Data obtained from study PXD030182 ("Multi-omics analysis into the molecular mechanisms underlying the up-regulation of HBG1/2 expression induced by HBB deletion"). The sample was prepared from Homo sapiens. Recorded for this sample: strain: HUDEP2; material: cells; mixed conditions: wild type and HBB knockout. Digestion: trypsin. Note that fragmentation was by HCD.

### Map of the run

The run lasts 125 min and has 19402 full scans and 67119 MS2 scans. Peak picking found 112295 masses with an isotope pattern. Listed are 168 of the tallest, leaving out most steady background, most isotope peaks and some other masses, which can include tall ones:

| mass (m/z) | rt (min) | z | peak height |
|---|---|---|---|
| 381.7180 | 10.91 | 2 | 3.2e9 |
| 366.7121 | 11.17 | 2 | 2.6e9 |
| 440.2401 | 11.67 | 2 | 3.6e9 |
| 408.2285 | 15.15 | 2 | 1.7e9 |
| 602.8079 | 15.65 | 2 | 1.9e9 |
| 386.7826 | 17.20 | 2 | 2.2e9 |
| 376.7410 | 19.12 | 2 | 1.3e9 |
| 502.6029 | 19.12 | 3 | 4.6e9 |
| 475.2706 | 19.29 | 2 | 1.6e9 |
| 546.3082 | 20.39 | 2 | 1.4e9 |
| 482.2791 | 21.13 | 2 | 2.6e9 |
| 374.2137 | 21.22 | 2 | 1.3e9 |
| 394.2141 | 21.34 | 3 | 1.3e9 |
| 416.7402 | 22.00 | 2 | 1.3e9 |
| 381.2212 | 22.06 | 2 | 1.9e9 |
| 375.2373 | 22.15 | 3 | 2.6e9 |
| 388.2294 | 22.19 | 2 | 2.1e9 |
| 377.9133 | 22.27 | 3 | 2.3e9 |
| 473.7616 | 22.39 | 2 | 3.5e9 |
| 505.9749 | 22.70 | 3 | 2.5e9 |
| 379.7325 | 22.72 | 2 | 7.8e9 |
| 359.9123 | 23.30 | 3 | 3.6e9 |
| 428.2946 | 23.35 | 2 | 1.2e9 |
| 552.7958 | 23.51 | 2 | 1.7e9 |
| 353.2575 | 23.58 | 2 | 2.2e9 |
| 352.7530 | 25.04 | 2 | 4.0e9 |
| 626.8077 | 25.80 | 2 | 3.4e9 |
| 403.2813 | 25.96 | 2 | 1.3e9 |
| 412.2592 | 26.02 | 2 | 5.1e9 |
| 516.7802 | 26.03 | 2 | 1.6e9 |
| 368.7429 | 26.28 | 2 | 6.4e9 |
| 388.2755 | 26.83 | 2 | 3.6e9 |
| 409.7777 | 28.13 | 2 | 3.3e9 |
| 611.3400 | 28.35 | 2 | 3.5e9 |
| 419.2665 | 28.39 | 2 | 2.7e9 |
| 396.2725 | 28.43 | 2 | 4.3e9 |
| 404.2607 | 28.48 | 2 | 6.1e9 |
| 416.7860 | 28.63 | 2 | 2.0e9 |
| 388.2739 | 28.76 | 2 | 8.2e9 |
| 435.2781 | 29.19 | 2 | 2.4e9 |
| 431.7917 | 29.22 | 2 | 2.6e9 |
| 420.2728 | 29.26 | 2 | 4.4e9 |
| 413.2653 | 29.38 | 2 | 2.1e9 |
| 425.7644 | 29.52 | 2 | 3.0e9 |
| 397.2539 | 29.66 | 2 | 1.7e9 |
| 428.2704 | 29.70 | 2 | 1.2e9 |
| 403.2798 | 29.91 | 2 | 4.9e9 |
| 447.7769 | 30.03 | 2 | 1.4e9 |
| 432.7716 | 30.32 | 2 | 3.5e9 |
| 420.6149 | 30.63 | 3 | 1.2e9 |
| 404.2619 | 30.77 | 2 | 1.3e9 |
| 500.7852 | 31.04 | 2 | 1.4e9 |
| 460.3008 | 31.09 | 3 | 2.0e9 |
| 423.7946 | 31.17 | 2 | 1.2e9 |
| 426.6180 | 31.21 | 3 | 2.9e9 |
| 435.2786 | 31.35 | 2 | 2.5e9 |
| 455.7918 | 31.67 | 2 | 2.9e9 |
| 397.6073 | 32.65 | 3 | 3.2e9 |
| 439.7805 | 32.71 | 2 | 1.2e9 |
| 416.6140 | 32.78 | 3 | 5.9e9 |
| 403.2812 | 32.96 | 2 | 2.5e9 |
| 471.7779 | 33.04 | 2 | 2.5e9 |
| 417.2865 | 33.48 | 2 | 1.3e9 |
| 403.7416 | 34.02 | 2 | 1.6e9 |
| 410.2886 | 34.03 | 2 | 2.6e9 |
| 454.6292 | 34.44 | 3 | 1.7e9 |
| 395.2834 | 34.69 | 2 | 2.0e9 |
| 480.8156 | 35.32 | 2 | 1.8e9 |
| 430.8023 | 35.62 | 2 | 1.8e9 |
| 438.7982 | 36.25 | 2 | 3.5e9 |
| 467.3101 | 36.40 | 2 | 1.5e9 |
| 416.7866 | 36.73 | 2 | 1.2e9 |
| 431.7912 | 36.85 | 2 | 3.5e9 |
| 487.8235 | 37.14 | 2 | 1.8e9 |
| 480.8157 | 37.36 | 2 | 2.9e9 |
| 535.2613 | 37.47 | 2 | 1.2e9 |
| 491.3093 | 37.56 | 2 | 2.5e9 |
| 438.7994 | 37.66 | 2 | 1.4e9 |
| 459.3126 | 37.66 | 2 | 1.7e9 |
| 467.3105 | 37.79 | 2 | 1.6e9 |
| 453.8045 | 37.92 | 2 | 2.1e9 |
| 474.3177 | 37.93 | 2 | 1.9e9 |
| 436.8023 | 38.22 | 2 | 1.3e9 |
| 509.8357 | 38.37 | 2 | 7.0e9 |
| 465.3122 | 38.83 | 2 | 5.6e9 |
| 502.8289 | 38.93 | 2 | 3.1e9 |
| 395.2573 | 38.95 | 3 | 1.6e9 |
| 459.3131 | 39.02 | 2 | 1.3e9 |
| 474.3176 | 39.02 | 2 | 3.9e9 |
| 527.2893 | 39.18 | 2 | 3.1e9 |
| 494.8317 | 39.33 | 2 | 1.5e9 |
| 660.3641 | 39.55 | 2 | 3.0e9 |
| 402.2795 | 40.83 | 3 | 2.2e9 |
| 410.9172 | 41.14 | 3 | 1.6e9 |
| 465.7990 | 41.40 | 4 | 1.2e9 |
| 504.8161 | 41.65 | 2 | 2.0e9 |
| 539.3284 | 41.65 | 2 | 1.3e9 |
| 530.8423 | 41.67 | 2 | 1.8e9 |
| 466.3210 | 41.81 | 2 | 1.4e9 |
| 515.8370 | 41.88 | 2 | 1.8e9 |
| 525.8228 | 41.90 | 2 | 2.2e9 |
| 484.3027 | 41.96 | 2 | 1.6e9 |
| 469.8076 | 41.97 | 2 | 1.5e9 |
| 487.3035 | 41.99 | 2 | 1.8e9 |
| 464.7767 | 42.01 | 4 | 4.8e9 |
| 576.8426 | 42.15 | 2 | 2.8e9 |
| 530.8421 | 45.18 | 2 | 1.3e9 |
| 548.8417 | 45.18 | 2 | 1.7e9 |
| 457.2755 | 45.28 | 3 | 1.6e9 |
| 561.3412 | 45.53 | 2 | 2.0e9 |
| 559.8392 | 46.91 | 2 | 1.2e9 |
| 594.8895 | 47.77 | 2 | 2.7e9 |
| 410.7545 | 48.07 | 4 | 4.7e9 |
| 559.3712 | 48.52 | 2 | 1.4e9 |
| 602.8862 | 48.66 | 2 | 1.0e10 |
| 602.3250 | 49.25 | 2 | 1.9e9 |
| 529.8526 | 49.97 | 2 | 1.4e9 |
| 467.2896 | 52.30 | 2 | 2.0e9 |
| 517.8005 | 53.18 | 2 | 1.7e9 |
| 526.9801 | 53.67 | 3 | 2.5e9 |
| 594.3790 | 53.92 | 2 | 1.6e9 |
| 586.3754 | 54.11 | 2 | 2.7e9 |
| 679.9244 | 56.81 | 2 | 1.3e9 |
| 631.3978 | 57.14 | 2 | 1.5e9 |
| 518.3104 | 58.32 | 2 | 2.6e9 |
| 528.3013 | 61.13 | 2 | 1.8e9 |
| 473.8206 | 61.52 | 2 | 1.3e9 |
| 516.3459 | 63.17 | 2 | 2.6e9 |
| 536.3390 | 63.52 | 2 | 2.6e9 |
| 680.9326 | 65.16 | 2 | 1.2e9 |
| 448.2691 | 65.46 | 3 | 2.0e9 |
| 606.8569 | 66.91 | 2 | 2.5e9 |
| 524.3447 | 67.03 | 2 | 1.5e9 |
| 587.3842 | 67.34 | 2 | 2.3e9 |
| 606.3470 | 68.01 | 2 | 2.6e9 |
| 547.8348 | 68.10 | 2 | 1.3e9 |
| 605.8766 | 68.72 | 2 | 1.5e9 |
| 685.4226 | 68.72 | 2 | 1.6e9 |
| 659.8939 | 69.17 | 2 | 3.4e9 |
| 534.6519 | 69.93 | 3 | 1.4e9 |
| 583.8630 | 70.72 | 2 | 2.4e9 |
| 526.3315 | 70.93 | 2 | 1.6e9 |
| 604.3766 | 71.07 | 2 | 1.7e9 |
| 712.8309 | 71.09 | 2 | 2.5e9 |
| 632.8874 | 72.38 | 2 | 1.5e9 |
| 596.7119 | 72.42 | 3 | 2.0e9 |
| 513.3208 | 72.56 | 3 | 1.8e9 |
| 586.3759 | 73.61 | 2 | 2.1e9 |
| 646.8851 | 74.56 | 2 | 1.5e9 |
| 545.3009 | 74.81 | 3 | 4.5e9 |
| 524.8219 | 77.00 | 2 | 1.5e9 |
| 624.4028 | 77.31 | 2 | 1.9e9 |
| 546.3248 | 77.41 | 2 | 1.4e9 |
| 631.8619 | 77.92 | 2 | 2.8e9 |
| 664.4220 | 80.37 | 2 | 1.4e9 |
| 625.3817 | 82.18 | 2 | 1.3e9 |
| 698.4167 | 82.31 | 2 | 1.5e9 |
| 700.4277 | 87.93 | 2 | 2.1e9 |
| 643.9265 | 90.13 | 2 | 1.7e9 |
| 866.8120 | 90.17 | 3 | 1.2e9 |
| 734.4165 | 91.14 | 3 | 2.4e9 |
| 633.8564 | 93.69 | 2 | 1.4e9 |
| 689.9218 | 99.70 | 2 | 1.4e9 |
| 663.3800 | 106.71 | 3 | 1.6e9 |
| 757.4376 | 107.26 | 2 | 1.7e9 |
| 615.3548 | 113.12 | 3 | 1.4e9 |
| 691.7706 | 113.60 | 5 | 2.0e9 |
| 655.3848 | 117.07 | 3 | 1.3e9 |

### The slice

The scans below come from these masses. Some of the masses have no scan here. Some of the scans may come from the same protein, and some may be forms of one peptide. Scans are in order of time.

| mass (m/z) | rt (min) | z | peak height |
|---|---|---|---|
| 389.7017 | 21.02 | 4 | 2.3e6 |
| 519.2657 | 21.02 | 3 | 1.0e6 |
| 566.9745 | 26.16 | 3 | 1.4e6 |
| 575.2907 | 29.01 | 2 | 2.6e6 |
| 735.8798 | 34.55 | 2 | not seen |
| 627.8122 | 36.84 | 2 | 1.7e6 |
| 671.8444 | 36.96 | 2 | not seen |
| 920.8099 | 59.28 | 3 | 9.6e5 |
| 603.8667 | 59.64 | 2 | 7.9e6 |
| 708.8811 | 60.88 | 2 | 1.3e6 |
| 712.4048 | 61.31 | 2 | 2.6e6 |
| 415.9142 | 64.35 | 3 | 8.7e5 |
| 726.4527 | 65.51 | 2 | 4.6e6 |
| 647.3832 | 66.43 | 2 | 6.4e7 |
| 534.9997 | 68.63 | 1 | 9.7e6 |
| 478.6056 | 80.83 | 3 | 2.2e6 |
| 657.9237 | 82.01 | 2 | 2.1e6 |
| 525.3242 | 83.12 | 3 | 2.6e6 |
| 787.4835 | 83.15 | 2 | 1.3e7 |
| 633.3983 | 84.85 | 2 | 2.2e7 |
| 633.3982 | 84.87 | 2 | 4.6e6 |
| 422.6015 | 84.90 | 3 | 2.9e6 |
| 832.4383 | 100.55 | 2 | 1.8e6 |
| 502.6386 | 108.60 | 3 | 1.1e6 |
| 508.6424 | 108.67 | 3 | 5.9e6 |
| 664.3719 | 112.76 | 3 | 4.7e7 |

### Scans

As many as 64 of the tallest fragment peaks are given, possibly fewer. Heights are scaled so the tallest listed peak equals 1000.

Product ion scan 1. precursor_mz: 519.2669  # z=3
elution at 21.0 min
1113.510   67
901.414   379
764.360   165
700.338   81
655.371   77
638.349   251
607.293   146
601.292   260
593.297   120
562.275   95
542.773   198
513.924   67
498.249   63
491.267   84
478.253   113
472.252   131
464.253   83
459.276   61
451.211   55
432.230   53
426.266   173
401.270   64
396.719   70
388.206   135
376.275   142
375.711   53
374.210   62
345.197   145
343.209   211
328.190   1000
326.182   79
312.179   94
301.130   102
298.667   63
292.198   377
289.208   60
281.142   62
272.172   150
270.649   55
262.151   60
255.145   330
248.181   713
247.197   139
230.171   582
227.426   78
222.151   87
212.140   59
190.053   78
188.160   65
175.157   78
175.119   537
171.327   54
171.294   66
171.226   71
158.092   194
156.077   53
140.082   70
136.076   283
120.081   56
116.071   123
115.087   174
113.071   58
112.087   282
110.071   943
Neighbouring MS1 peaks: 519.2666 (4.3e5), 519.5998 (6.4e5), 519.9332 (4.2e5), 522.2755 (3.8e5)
Call: [TMT6plex]-GRPDHYEEAPR [confident]
What each peak is: 110.071 -> H immonium, 112.087 -> R-NH3 immonium, 136.076 -> Y immonium, 158.092 -> y1-NH3, 175.119 -> y1, 222.151 -> b2^2, 230.171 -> cleaved tag, 255.145 -> y2-NH3, 272.172 -> y2, 301.130 -> int(HY), 326.182 -> y3-NH3, 328.190 -> b4^2, 343.209 -> y3, 388.206 -> b5-NH3^2, 396.719 -> b5^2, 426.266 -> b2-NH3, 451.211 -> y7^2, 472.252 -> y4, 478.253 -> b6^2, 542.773 -> b7^2, 601.292 -> y5, 607.293 -> b8^2, 638.349 -> b4-NH3, 655.371 -> b4, 764.360 -> y6, 901.414 -> y7, 1113.510 -> y9

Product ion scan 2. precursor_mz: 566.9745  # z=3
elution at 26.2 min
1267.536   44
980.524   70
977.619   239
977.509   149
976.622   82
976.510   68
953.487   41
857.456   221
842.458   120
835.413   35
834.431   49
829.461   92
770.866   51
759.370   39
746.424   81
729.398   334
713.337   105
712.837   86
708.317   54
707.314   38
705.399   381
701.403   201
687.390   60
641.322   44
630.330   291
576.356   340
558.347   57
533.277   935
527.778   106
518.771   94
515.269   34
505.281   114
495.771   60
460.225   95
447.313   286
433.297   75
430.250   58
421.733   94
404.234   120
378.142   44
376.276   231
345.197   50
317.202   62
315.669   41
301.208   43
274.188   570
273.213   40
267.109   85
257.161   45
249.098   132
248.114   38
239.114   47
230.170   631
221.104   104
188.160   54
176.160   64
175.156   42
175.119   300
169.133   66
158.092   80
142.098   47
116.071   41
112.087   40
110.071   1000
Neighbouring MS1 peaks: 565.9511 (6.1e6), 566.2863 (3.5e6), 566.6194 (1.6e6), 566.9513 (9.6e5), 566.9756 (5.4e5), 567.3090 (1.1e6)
Call: [TMT6plex]-SSEPVQHEEAK[TMT6plex] [confident]
What each peak is: 110.071 -> H immonium, 230.170 -> cleaved tag, 239.114 -> int(HE-CO), 249.098 -> int(HE-H2O), 267.109 -> int(HE), 317.202 -> b1, 376.276 -> y1, 404.234 -> b2, 421.733 -> y5^2, 447.313 -> y2, 505.281 -> a3, 515.269 -> b3-H2O, 533.277 -> b3, 558.347 -> y3-H2O, 576.356 -> y3, 630.330 -> b4, 687.390 -> y4-H2O, 701.403 -> a5, 705.399 -> y4, 729.398 -> b5, 829.461 -> a6, 842.458 -> y5, 857.456 -> b6, 953.487 -> y6-NH3, 976.510 -> b7-H2O

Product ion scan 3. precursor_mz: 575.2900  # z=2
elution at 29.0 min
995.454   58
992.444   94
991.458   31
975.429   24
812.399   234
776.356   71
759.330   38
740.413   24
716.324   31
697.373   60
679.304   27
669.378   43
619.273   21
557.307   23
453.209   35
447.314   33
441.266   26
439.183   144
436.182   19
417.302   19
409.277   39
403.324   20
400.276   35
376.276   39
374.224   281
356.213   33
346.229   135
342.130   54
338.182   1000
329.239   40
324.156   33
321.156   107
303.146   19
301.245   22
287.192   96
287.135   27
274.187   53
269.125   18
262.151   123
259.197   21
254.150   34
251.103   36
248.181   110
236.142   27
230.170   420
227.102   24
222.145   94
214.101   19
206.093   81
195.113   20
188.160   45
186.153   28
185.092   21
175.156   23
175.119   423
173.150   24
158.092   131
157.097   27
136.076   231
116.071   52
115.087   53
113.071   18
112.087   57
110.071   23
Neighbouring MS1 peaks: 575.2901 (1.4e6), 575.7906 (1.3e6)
Call: [TMT6plex]-GSPPEDYR [confident]
What each peak is: 112.087 -> R-NH3 immonium, 136.076 -> Y immonium, 157.097 -> int(SP-CO), 158.092 -> y1-NH3, 175.119 -> y1, 185.092 -> int(SP), 195.113 -> int(PP), 227.102 -> int(PE), 230.170 -> cleaved tag, 259.197 -> a1, 287.192 -> b1, 321.156 -> y2-NH3, 324.156 -> int(PPE), 338.182 -> y2, 342.130 -> int(PED), 346.229 -> a2, 356.213 -> b2-H2O, 374.224 -> b2, 436.182 -> y3-NH3, 439.183 -> int(PPED), 453.209 -> y3, 669.378 -> a5, 679.304 -> y5, 697.373 -> b5, 759.330 -> y6-NH3, 776.356 -> y6, 812.399 -> b6

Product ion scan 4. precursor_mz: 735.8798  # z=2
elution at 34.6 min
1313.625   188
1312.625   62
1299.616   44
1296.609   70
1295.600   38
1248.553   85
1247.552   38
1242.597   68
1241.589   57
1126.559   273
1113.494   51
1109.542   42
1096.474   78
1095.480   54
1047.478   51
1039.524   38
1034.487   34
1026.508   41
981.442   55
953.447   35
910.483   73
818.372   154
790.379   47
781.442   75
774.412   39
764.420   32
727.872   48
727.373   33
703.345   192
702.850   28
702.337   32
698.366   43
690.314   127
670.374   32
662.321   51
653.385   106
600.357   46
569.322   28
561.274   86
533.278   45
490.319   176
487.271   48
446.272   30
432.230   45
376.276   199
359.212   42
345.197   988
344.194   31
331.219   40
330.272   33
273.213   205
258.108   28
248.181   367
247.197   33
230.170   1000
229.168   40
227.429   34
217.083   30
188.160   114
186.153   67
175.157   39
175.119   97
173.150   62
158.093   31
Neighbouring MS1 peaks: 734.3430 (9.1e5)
Call: [TMT6plex]-N[Deamidated]SEEQYNK[TMT6plex] [confident]
What each peak is: 217.083 -> int(SE), 230.170 -> cleaved tag, 258.108 -> int(EQ), 345.197 -> b1, 376.276 -> y1, 432.230 -> b2, 490.319 -> y2, 533.278 -> a3, 561.274 -> b3, 653.385 -> y3, 662.321 -> a4, 690.314 -> b4, 764.420 -> y4-NH3, 781.442 -> y4, 790.379 -> a5, 818.372 -> b5, 910.483 -> y5, 953.447 -> a6, 981.442 -> b6, 1039.524 -> y6, 1095.480 -> b7, 1109.542 -> y7-NH3, 1126.559 -> y7

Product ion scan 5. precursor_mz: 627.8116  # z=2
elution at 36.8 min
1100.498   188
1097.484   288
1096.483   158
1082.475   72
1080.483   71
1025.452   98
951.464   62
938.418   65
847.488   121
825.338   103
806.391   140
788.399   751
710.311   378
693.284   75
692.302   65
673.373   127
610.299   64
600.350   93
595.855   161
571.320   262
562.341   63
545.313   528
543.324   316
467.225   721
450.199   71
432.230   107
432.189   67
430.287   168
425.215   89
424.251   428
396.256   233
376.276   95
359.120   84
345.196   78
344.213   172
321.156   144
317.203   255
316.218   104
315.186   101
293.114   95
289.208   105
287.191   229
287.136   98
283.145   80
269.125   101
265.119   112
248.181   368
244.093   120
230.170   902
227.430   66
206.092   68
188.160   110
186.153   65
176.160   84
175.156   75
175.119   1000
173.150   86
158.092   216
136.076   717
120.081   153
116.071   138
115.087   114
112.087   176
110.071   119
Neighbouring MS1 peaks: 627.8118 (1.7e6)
Call: [TMT6plex]-SIDQDYER [confident]
What each peak is: 112.087 -> R-NH3 immonium, 136.076 -> Y immonium, 158.092 -> y1-NH3, 175.119 -> y1, 230.170 -> cleaved tag, 244.093 -> int(DQ), 265.119 -> int(YE-CO), 287.136 -> y2-NH3, 289.208 -> a1, 293.114 -> int(YE), 317.203 -> b1, 359.120 -> int(DQD), 430.287 -> b2, 450.199 -> y3-NH3, 467.225 -> y3, 545.313 -> b3, 673.373 -> b4, 692.302 -> y5-H2O, 693.284 -> y5-NH3, 710.311 -> y5, 788.399 -> b5, 825.338 -> y6, 938.418 -> y7, 951.464 -> b6

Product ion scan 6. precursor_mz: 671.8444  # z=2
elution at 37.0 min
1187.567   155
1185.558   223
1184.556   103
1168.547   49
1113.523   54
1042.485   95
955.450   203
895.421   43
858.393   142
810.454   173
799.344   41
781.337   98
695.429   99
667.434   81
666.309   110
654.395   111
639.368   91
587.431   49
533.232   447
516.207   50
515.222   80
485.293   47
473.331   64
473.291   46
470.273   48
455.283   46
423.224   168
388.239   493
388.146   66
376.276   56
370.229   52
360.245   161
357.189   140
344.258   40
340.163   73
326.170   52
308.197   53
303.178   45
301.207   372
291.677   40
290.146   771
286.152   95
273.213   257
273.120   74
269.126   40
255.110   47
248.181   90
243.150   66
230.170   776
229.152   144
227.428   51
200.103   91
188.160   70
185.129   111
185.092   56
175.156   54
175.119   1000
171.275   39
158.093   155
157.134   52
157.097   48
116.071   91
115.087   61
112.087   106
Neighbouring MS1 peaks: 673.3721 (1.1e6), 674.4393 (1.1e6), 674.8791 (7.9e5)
Call: [TMT6plex]-ASPPLDQDDR [confident]
What each peak is: 112.087 -> R-NH3 immonium, 157.097 -> int(SP-CO), 158.093 -> y1-NH3, 175.119 -> y1, 185.092 -> int(SP), 230.170 -> cleaved tag, 273.120 -> y2-NH3, 273.213 -> a1, 290.146 -> y2, 301.207 -> b1, 308.197 -> int(PPL), 326.170 -> int(PLD), 360.245 -> a2, 370.229 -> b2-H2O, 388.146 -> y3-NH3, 388.239 -> b2, 423.224 -> int(PPLD), 485.293 -> b3, 515.222 -> y4-H2O, 516.207 -> y4-NH3, 533.232 -> y4, 666.309 -> int(PPLDQD), 667.434 -> a5, 695.429 -> b5, 810.454 -> b6, 858.393 -> y7, 955.450 -> y8, 1042.485 -> y9

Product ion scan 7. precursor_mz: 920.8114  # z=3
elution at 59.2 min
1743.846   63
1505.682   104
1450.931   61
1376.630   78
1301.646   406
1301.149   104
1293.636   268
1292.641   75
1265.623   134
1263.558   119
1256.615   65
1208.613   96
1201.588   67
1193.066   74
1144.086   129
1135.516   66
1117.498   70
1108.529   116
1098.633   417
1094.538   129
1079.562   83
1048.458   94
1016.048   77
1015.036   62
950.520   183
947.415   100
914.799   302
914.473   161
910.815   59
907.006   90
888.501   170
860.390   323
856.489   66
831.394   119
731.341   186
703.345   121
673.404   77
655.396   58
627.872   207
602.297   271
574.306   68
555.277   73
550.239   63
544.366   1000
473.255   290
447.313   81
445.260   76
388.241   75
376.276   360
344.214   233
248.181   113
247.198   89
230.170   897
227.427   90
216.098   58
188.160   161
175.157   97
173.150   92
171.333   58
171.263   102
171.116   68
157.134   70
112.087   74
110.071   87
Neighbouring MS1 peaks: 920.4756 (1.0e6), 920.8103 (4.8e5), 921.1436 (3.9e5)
Call: [TMT6plex]-NEEEESTSQIERPLSQEPAK[TMT6plex] at M+1 [confident]
What each peak is: 112.087 -> R-NH3 immonium, 216.098 -> int(SQ), 230.170 -> cleaved tag, 344.214 -> b1, 376.276 -> y1, 445.260 -> a2, 447.313 -> y2, 473.255 -> b2, 544.366 -> y3, 555.277 -> int(PLSQE), 574.306 -> a3, 602.297 -> b3, 627.872 -> y9^2, 655.396 -> y4-H2O, 673.404 -> y4, 703.345 -> a4, 731.341 -> b4, 831.394 -> b12^2, 856.489 -> y13^2, 860.390 -> b5, 888.501 -> y6, 907.006 -> y14^2, 914.473 -> parent-H2O^3, 914.799 -> parent-NH3^3, 947.415 -> b6, 950.520 -> y15^2, 1015.036 -> y16^2, 1048.458 -> b7, 1079.562 -> y17^2, 1098.633 -> y8, 1108.529 -> b17^2, 1117.498 -> b8-H2O, 1144.086 -> y18^2, 1208.613 -> y19^2, 1263.558 -> b9, 1376.630 -> b10, 1505.682 -> b11

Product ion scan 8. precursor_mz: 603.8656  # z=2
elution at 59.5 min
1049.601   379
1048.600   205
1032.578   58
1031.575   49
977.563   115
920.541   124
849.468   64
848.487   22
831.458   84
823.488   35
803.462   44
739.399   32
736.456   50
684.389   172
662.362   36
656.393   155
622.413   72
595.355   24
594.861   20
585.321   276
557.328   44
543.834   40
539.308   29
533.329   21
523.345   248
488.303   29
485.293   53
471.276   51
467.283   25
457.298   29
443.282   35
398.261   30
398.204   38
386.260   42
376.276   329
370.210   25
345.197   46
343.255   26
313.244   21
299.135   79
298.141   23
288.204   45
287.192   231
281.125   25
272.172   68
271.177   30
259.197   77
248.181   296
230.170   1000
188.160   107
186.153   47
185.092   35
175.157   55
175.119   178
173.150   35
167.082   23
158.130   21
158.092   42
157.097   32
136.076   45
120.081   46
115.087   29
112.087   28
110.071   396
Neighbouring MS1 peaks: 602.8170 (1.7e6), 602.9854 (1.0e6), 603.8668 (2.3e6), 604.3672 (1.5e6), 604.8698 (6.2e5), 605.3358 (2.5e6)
Call: [TMT6plex]-GPSNVFK[TMT6plex] [confident]
What each peak is: 120.081 -> F immonium, 230.170 -> cleaved tag, 259.197 -> a1, 281.125 -> int(PSN-H2O), 287.192 -> b1, 299.135 -> int(PSN), 376.276 -> y1, 398.204 -> int(PSNV), 443.282 -> a3, 471.276 -> b3, 523.345 -> y2, 557.328 -> a4, 585.321 -> b4, 594.861 -> parent-H2O^2, 595.355 -> parent-NH3^2, 622.413 -> y3, 656.393 -> a5, 684.389 -> b5, 736.456 -> y4, 803.462 -> a6, 823.488 -> y5, 831.458 -> b6, 920.541 -> y6

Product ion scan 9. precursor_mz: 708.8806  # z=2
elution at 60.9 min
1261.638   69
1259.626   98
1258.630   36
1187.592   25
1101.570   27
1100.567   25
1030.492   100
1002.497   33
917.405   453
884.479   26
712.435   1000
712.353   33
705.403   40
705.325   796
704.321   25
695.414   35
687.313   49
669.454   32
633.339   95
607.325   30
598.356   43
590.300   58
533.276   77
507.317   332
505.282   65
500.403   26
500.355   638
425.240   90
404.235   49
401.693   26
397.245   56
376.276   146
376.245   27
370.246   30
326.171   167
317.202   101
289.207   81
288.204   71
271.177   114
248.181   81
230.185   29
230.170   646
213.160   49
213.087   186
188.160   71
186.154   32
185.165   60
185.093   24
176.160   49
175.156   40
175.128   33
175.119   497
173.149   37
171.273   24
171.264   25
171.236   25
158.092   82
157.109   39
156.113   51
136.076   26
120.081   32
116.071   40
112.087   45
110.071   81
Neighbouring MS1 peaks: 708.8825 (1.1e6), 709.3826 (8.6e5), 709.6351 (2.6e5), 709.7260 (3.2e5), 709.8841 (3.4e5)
Call: [TMT6plex]-SSEGDPDLVLR [confident]
What each peak is: 112.087 -> R-NH3 immonium, 157.109 -> y1-H2O, 158.092 -> y1-NH3, 175.119 -> y1, 185.093 -> int(DP-CO), 185.165 -> int(LV-CO), 213.087 -> int(DP), 213.160 -> int(LV), 230.170 -> cleaved tag, 271.177 -> y2-NH3, 288.204 -> y2, 289.207 -> a1, 317.202 -> b1, 326.171 -> int(PDL), 370.246 -> y3-NH3, 404.235 -> b2, 425.240 -> int(PDLV), 500.355 -> y4, 505.282 -> a3, 533.276 -> b3, 590.300 -> b4, 598.356 -> y5-NH3, 687.313 -> b5-H2O, 695.414 -> y6-NH3, 705.325 -> b5, 712.435 -> y6, 884.479 -> y8, 917.405 -> b7, 1002.497 -> a8, 1030.492 -> b8, 1100.567 -> y10, 1101.570 -> y10 iso1

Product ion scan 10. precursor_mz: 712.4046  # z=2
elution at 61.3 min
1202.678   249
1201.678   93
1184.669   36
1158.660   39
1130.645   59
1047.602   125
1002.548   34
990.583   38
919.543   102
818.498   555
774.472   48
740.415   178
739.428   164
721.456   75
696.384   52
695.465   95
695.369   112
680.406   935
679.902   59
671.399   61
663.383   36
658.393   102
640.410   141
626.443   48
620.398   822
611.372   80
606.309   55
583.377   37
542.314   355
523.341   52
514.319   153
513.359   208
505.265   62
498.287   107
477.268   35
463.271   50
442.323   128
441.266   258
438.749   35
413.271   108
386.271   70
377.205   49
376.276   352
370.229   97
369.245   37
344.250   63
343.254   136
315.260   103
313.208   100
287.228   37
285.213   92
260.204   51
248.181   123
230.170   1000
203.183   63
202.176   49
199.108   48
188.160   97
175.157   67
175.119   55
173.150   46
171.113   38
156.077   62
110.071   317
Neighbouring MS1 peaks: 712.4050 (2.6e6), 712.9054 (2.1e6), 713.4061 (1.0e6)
Call: [TMT6plex]-M[Oxidation]GATPTPFK[TMT6plex] [confident]
What each peak is: 230.170 -> cleaved tag, 370.229 -> b2-CH4SO, 376.276 -> y1, 377.205 -> b1, 441.266 -> b3-CH4SO, 477.268 -> a3, 505.265 -> b3, 523.341 -> y2, 542.314 -> b4-CH4SO, 606.309 -> b4, 620.398 -> y3, 680.406 -> parent-CH4SO^2, 740.415 -> b6-CH4SO, 818.498 -> y5, 919.543 -> y6, 990.583 -> y7, 1047.602 -> y8

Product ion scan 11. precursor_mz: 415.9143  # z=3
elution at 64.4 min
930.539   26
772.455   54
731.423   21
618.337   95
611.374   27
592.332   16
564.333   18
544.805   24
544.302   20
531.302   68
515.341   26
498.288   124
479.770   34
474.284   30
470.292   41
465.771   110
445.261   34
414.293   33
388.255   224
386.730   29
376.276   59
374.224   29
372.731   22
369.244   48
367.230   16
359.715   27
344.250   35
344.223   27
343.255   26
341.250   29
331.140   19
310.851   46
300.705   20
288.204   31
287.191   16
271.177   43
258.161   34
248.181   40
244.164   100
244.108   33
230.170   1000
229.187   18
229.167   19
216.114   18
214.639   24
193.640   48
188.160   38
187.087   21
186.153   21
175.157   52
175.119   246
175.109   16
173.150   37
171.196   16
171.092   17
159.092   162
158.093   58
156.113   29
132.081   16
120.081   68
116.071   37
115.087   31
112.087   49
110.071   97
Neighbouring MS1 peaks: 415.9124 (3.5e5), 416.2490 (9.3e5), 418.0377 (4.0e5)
Call: [TMT6plex]-RELSGWLR [confident]
What each peak is: 112.087 -> R-NH3 immonium, 158.093 -> y1-NH3, 159.092 -> W immonium, 175.119 -> y1, 193.640 -> b1^2, 230.170 -> cleaved tag, 258.161 -> b2^2, 271.177 -> y2-NH3, 288.204 -> y2, 331.140 -> int(SGW), 386.730 -> b5^2, 474.284 -> y3, 479.770 -> b6^2, 498.288 -> b2-NH3, 531.302 -> y4, 611.374 -> b3-NH3, 618.337 -> y5, 731.423 -> y6, 772.455 -> b5

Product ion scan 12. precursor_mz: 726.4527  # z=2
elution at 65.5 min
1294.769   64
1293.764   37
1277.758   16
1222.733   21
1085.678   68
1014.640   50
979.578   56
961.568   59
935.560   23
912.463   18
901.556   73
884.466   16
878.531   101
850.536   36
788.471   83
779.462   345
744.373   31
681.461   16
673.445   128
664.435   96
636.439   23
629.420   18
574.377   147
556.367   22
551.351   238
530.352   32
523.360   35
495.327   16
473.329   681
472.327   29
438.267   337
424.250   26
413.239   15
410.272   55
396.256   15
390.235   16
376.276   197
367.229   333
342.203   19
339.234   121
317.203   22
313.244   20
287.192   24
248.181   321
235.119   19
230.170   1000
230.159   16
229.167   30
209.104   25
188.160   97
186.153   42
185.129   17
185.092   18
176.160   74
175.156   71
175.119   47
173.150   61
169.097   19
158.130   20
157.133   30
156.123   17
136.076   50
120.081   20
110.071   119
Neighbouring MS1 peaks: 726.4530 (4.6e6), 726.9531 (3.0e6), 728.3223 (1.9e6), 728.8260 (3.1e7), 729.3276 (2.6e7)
Call: [TMT6plex]-HALLDVTPK[TMT6plex] [confident]
What each peak is: 110.071 -> H immonium, 157.133 -> int(AL-CO), 185.129 -> int(AL), 230.170 -> cleaved tag, 339.234 -> a1, 342.203 -> int(LLD), 367.229 -> b1, 376.276 -> y1, 390.235 -> b5^2, 410.272 -> a2, 413.239 -> int(ALLD), 438.267 -> b2, 473.329 -> y2, 523.360 -> a3, 551.351 -> b3, 556.367 -> y3-H2O, 574.377 -> y3, 636.439 -> a4, 664.435 -> b4, 673.445 -> y4, 779.462 -> b5, 788.471 -> y5, 850.536 -> a6, 878.531 -> b6, 901.556 -> y6, 961.568 -> b7-H2O, 979.578 -> b7, 1014.640 -> y7, 1085.678 -> y8

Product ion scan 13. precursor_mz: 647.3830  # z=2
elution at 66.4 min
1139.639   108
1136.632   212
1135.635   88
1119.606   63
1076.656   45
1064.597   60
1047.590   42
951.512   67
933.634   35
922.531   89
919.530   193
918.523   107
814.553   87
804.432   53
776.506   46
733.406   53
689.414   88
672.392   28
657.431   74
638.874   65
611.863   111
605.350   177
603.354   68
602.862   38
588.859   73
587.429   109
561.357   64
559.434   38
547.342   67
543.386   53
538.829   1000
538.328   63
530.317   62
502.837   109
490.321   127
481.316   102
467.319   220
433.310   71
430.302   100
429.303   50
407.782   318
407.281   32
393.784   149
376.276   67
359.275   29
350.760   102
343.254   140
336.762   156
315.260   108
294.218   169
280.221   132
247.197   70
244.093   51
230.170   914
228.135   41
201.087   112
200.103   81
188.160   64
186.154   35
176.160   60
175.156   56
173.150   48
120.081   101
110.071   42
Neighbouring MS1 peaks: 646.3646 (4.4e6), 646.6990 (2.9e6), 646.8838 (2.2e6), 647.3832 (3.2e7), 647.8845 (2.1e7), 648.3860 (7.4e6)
Call: [TMT6plex]-LFDQANK[TMT6plex] [confident]
What each peak is: 120.081 -> F immonium, 230.170 -> cleaved tag, 315.260 -> a1, 343.254 -> b1, 376.276 -> y1, 490.321 -> b2, 561.357 -> y3, 605.350 -> b3, 638.874 -> parent-NH3^2, 672.392 -> y4-NH3, 689.414 -> y4, 733.406 -> b4, 951.512 -> y6

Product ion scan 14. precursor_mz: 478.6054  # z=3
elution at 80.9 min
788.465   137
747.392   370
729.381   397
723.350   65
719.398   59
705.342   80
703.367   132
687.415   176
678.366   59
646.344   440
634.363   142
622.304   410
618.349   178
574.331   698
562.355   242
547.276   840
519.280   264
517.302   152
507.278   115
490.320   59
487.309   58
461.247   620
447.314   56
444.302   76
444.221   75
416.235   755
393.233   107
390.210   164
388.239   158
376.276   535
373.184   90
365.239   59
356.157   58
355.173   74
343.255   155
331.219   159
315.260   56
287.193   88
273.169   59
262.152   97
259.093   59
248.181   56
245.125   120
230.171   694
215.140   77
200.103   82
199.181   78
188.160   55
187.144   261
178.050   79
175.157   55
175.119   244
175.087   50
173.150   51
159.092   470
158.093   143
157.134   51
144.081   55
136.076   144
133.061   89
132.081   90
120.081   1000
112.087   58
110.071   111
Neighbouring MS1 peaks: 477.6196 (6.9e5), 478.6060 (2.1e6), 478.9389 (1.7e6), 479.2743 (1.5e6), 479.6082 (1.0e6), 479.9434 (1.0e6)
Call: [TMT6plex]-GEMVTILAQSR [confident]
What each peak is: 112.087 -> R-NH3 immonium, 158.093 -> y1-NH3, 175.119 -> y1, 187.144 -> int(TI-CO), 200.103 -> int(AQ), 215.140 -> int(TI), 230.171 -> cleaved tag, 245.125 -> y2-NH3, 262.152 -> y2, 287.193 -> b1, 373.184 -> y3-NH3, 388.239 -> a2, 390.210 -> y3, 416.235 -> b2, 444.221 -> y4-NH3, 461.247 -> y4, 519.280 -> a3, 547.276 -> b3, 574.331 -> y5, 618.349 -> a4, 646.344 -> b4, 687.415 -> y6, 719.398 -> a5, 729.381 -> b5-H2O, 747.392 -> b5, 788.465 -> y7

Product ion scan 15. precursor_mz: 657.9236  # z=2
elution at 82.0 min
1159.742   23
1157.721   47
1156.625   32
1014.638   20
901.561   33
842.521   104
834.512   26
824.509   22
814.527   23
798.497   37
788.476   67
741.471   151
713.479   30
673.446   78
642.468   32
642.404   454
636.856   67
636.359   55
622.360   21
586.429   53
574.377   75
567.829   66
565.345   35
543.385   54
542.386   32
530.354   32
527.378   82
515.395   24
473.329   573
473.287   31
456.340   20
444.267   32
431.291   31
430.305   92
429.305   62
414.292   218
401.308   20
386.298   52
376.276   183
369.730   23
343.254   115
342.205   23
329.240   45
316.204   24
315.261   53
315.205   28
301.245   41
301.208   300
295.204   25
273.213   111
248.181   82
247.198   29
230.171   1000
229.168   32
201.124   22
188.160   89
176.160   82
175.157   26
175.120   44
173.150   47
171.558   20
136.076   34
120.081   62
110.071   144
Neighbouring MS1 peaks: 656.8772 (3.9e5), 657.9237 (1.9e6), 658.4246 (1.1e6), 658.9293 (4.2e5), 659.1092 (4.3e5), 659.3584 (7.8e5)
Relative to scan 12, this peptide measures about 137.06 Da lighter. Shared peaks include that scan's y1, y2, y3, y4, y5, y6 and y7. Shifted by that mass: that scan's b2 to 301.208 (b1 here), b3 to 414.292 (b2 here), b4 to 527.378 (b3 here), b5 to 642.404 (b4 here), b6 to 741.471 (b5 here).
Call: [TMT6plex]-ALLDVTPK[TMT6plex] [confident]
What each peak is: 201.124 -> int(VT), 230.171 -> cleaved tag, 273.213 -> a1, 301.208 -> b1, 342.205 -> int(LLD), 376.276 -> y1, 386.298 -> a2, 414.292 -> b2, 473.329 -> y2, 527.378 -> b3, 574.377 -> y3, 642.404 -> b4, 673.446 -> y4, 713.479 -> a5, 741.471 -> b5, 788.476 -> y5, 814.527 -> a6, 824.509 -> b6-H2O, 842.521 -> b6, 901.561 -> y6, 1014.638 -> y7

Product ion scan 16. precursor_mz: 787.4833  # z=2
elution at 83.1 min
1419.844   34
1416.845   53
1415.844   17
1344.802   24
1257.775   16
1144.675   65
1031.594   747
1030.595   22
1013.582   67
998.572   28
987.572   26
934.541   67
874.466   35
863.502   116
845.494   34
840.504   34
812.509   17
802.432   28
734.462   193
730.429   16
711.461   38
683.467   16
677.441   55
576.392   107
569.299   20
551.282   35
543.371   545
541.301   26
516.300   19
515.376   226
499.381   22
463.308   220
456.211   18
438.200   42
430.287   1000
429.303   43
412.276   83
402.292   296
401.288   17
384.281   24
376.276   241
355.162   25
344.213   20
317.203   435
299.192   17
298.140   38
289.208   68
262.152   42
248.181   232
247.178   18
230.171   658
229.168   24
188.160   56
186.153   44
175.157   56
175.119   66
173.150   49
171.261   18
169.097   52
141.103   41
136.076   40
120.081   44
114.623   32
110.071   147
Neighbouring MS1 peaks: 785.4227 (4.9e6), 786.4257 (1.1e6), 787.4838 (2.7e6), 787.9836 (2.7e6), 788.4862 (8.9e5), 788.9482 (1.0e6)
Call: [TMT6plex]-SLIPAEGTLSK[TMT6plex] [confident]
What each peak is: 141.103 -> int(PA-CO), 169.097 -> int(PA), 230.171 -> cleaved tag, 289.208 -> a1, 298.140 -> int(PAE), 317.203 -> b1, 355.162 -> int(PAEG), 376.276 -> y1, 402.292 -> a2, 412.276 -> b2-H2O, 430.287 -> b2, 456.211 -> int(PAEGT), 463.308 -> y2, 515.376 -> a3, 516.300 -> y8^2, 543.371 -> b3, 576.392 -> y3, 677.441 -> y4, 683.467 -> a5, 711.461 -> b5, 734.462 -> y5, 812.509 -> a6, 840.504 -> b6, 845.494 -> y6-H2O, 863.502 -> y6, 934.541 -> y7, 998.572 -> b8, 1013.582 -> y8-H2O, 1031.594 -> y8, 1144.675 -> y9

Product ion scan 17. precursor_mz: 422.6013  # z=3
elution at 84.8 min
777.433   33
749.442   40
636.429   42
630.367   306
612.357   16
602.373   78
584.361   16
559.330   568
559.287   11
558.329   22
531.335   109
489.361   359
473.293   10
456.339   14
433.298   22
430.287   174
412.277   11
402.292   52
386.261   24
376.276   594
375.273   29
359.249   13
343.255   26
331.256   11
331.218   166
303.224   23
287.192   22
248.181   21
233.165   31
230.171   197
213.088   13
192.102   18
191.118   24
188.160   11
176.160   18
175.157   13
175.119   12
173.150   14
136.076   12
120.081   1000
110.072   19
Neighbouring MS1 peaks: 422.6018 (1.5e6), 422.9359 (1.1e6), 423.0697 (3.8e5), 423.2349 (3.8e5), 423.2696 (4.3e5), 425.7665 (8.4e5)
Call: [TMT6plex]-TVEAFLK[TMT6plex] [confident]
What each peak is: 120.081 -> F immonium, 230.171 -> cleaved tag, 303.224 -> a1, 331.218 -> b1, 359.249 -> y1-NH3, 376.276 -> y1, 402.292 -> a2, 412.277 -> b2-H2O, 430.287 -> b2, 489.361 -> y2, 531.335 -> a3, 559.330 -> b3, 602.373 -> a4, 612.357 -> b4-H2O, 630.367 -> b4, 636.429 -> y3, 749.442 -> a5, 777.433 -> b5

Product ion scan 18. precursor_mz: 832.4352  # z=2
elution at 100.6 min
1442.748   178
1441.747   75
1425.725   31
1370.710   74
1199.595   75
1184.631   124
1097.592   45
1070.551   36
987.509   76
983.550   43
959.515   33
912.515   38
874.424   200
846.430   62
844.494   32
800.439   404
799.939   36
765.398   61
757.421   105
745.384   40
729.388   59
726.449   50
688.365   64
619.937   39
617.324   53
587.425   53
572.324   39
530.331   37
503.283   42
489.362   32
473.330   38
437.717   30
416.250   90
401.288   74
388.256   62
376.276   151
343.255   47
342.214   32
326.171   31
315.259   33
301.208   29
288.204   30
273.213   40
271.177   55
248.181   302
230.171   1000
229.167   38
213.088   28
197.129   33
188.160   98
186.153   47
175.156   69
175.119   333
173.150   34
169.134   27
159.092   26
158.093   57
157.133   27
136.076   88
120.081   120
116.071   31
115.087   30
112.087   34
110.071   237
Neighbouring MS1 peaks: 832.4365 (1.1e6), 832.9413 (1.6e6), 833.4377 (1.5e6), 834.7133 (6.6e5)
Call: [TMT6plex]-WSNAGELM[Oxidation]ELIR [confident]
What each peak is: 112.087 -> R-NH3 immonium, 158.093 -> y1-NH3, 159.092 -> W immonium, 175.119 -> y1, 230.171 -> cleaved tag, 271.177 -> y2-NH3, 288.204 -> y2, 388.256 -> a1, 401.288 -> y3, 416.250 -> b1, 503.283 -> b2, 530.331 -> y4, 617.324 -> b3, 688.365 -> b4, 726.449 -> y6-CH4SO, 745.384 -> b5, 800.439 -> parent-CH4SO^2, 846.430 -> a6, 874.424 -> b6, 912.515 -> y8-CH4SO, 959.515 -> a7, 983.550 -> y9-CH4SO, 987.509 -> b7, 1070.551 -> b8-CH4SO, 1097.592 -> y10-CH4SO, 1184.631 -> y11-CH4SO, 1199.595 -> b9-CH4SO

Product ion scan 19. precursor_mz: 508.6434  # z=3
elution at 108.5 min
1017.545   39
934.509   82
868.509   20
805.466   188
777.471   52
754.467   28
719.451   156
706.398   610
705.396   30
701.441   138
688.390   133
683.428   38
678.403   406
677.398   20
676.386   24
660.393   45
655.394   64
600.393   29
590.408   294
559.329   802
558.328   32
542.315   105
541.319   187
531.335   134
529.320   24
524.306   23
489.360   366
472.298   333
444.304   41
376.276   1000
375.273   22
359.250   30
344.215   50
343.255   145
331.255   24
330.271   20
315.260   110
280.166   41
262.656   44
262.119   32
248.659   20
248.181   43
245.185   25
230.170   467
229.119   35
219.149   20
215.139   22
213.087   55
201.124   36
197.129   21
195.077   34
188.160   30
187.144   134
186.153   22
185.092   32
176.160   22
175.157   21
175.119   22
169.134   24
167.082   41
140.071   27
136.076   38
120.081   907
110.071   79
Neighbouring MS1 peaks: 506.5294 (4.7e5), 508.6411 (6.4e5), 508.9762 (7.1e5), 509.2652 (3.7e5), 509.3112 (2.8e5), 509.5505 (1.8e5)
Call: [TMT6plex]-IESFVETLK[TMT6plex] [confident]
What each peak is: 120.081 -> F immonium, 187.144 -> int(TL-CO), 197.129 -> int(TL-H2O), 201.124 -> int(VE-CO), 215.139 -> int(TL), 229.119 -> int(VE), 230.170 -> cleaved tag, 245.185 -> y2^2, 315.260 -> a1, 343.255 -> b1, 359.250 -> y1-NH3, 376.276 -> y1, 444.304 -> a2, 472.298 -> b2, 489.360 -> y2, 531.335 -> a3, 541.319 -> b3-H2O, 559.329 -> b3, 590.408 -> y3, 678.403 -> a4, 688.390 -> b4-H2O, 701.441 -> y4-H2O, 706.398 -> b4, 719.451 -> y4, 777.471 -> a5, 805.466 -> b5, 934.509 -> b6, 1017.545 -> b7-H2O

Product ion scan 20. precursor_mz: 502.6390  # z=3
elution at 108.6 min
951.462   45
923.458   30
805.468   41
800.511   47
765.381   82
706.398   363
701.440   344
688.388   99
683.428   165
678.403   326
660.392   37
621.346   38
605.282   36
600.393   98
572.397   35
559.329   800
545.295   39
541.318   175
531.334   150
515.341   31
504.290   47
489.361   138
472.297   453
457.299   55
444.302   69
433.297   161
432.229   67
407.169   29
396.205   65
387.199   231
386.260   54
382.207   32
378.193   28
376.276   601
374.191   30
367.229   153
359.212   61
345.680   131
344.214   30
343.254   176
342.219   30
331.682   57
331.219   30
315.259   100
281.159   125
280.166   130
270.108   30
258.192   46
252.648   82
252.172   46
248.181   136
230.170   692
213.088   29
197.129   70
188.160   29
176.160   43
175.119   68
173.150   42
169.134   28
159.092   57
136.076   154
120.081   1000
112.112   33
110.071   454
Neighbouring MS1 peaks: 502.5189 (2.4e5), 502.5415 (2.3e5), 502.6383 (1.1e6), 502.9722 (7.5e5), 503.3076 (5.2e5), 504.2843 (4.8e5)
Against scan 19, the neutral mass is about 18.01 Da lighter. Recurring here: scan 19's b1, b2, b3, b4, b5, y1 and y2. Moved by the same mass: that scan's y3 to 572.397, y4 to 701.440.
Call: [TMT6plex]-IESFVET[Dehydrated]LK[TMT6plex] [likely] / [TMT6plex]-IESFVE[Dehydrated]TLK[TMT6plex] [unlikely]
These differ only in where the modification sits.
What each peak is, taking the likeliest candidate: 120.081 -> F immonium, 169.134 -> int(T[Dehydrated]L-CO), 197.129 -> int(T[Dehydrated]L), 213.088 -> int(ET[Dehydrated]), 230.170 -> cleaved tag, 315.259 -> a1, 342.219 -> y4-H2O^2, 343.254 -> b1, 376.276 -> y1, 444.302 -> a2, 472.297 -> b2, 489.361 -> y2, 531.334 -> a3, 541.318 -> b3-H2O, 559.329 -> b3, 572.397 -> y3, 678.403 -> a4, 683.428 -> y4-H2O, 688.388 -> b4-H2O, 701.440 -> y4, 706.398 -> b4, 800.511 -> y5, 805.468 -> b5

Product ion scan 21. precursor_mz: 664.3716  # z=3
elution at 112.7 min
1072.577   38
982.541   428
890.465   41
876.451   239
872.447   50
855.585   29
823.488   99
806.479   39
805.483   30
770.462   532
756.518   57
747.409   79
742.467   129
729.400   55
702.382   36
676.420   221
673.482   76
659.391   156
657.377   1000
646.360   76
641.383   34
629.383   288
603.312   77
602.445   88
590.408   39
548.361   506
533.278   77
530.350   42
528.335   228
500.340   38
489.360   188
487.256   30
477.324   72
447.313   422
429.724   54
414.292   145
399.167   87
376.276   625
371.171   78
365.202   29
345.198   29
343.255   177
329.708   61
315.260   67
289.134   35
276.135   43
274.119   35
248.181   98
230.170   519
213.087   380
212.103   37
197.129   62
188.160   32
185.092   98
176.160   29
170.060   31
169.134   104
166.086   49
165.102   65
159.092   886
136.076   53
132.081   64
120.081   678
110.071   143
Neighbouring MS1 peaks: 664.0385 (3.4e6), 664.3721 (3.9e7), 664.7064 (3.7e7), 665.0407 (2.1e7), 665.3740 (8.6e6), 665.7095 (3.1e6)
Call: [TMT6plex]-LANELPDWFQTAK[TMT6plex] [confident]
What each peak is: 120.081 -> F immonium, 159.092 -> W immonium, 185.092 -> int(PD-CO), 213.087 -> int(PD), 230.170 -> cleaved tag, 276.135 -> int(FQ), 315.260 -> a1, 329.708 -> y4-H2O^2, 343.255 -> b1, 376.276 -> y1, 399.167 -> int(PDW), 414.292 -> b2, 447.313 -> y2, 500.340 -> a3, 528.335 -> b3, 530.350 -> y3-H2O, 548.361 -> y3, 629.383 -> a4, 657.377 -> b4, 659.391 -> y4-NH3, 676.420 -> y4, 742.467 -> a5, 770.462 -> b5, 805.483 -> y5-H2O, 823.488 -> y5, 982.541 -> b7

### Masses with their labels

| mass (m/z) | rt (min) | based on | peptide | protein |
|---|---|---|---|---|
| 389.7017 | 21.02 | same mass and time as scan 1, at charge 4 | [TMT6plex]-GRPDHYEEAPR | RHBDD1 |
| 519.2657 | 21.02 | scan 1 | [TMT6plex]-GRPDHYEEAPR | RHBDD1 |
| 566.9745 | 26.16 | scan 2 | [TMT6plex]-SSEPVQHEEAK[TMT6plex] | a variant or close relative of TJP2 |
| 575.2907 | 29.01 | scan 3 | [TMT6plex]-GSPPEDYR | RBM34 |
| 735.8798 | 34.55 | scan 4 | [TMT6plex]-N[Deamidated]SEEQYNK[TMT6plex] | MTREX |
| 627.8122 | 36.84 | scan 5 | [TMT6plex]-SIDQDYER | TJP2 |
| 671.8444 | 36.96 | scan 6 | [TMT6plex]-ASPPLDQDDR | TJP2 |
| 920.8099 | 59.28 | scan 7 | [TMT6plex]-NEEEESTSQIERPLSQEPAK[TMT6plex] at M+1 | RBM34 |
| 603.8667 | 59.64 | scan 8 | [TMT6plex]-GPSNVFK[TMT6plex] | MTREX |
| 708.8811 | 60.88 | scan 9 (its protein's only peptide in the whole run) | [TMT6plex]-SSEGDPDLVLR | DHX35 (rests on one peptide) |
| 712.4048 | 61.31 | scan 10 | [TMT6plex]-M[Oxidation]GATPTPFK[TMT6plex] | TJP2 |
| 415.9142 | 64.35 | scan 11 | [TMT6plex]-RELSGWLR | TJP2 |
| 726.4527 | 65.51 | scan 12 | [TMT6plex]-HALLDVTPK[TMT6plex] | TJP2 |
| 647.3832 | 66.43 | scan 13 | [TMT6plex]-LFDQANK[TMT6plex] | TJP2 |
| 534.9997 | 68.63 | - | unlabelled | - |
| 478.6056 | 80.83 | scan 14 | [TMT6plex]-GEMVTILAQSR | TJP2 |
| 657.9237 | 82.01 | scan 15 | [TMT6plex]-ALLDVTPK[TMT6plex] | TJP2 |
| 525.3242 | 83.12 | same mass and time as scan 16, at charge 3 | [TMT6plex]-SLIPAEGTLSK[TMT6plex] | RBM34 |
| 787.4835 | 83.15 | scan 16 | [TMT6plex]-SLIPAEGTLSK[TMT6plex] | RBM34 |
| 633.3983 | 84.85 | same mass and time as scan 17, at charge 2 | [TMT6plex]-TVEAFLK[TMT6plex] | EIF2B2 (or a close relative) |
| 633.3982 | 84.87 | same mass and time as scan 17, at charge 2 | [TMT6plex]-TVEAFLK[TMT6plex] | EIF2B2 (or a close relative) |
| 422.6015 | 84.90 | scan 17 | [TMT6plex]-TVEAFLK[TMT6plex] | EIF2B2 (or a close relative) |
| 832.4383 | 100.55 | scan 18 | [TMT6plex]-WSNAGELM[Oxidation]ELIR | EIF2B2 |
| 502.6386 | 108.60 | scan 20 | [TMT6plex]-IESFVET[Dehydrated]LK[TMT6plex] (site uncertain) | EIF2B2 |
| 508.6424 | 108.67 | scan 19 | [TMT6plex]-IESFVETLK[TMT6plex] | EIF2B2 |
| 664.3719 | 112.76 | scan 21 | [TMT6plex]-LANELPDWFQTAK[TMT6plex] | TJP2 |

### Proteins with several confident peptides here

- Scans 2, 5, 6, 10, 11, 12, 13, 14, 15 and 21: 10 peptides of Tight junction protein 2 (TJP2, Q9UDY2) or of its close relatives.
- Scans 3, 7 and 16: 3 peptides of RNA-binding protein 34 (RBM34, P42696). These scans cover residues 27-34, 85-104 and 218-228 of its 430 residues.
- Scans 4 and 8: 2 peptides of Exosome RNA helicase MTR4 (MTREX, P42285). These scans cover residues 370-376 and 607-614 of its 1042 residues.
- Scans 17, 18, 19 and 20: 3 peptides of Translation initiation factor eIF2B subunit beta (EIF2B2, P49770). These scans cover residues 15-23, 51-62 and 173-179 of its 351 residues. 1 of the peptides could also come from a close relative.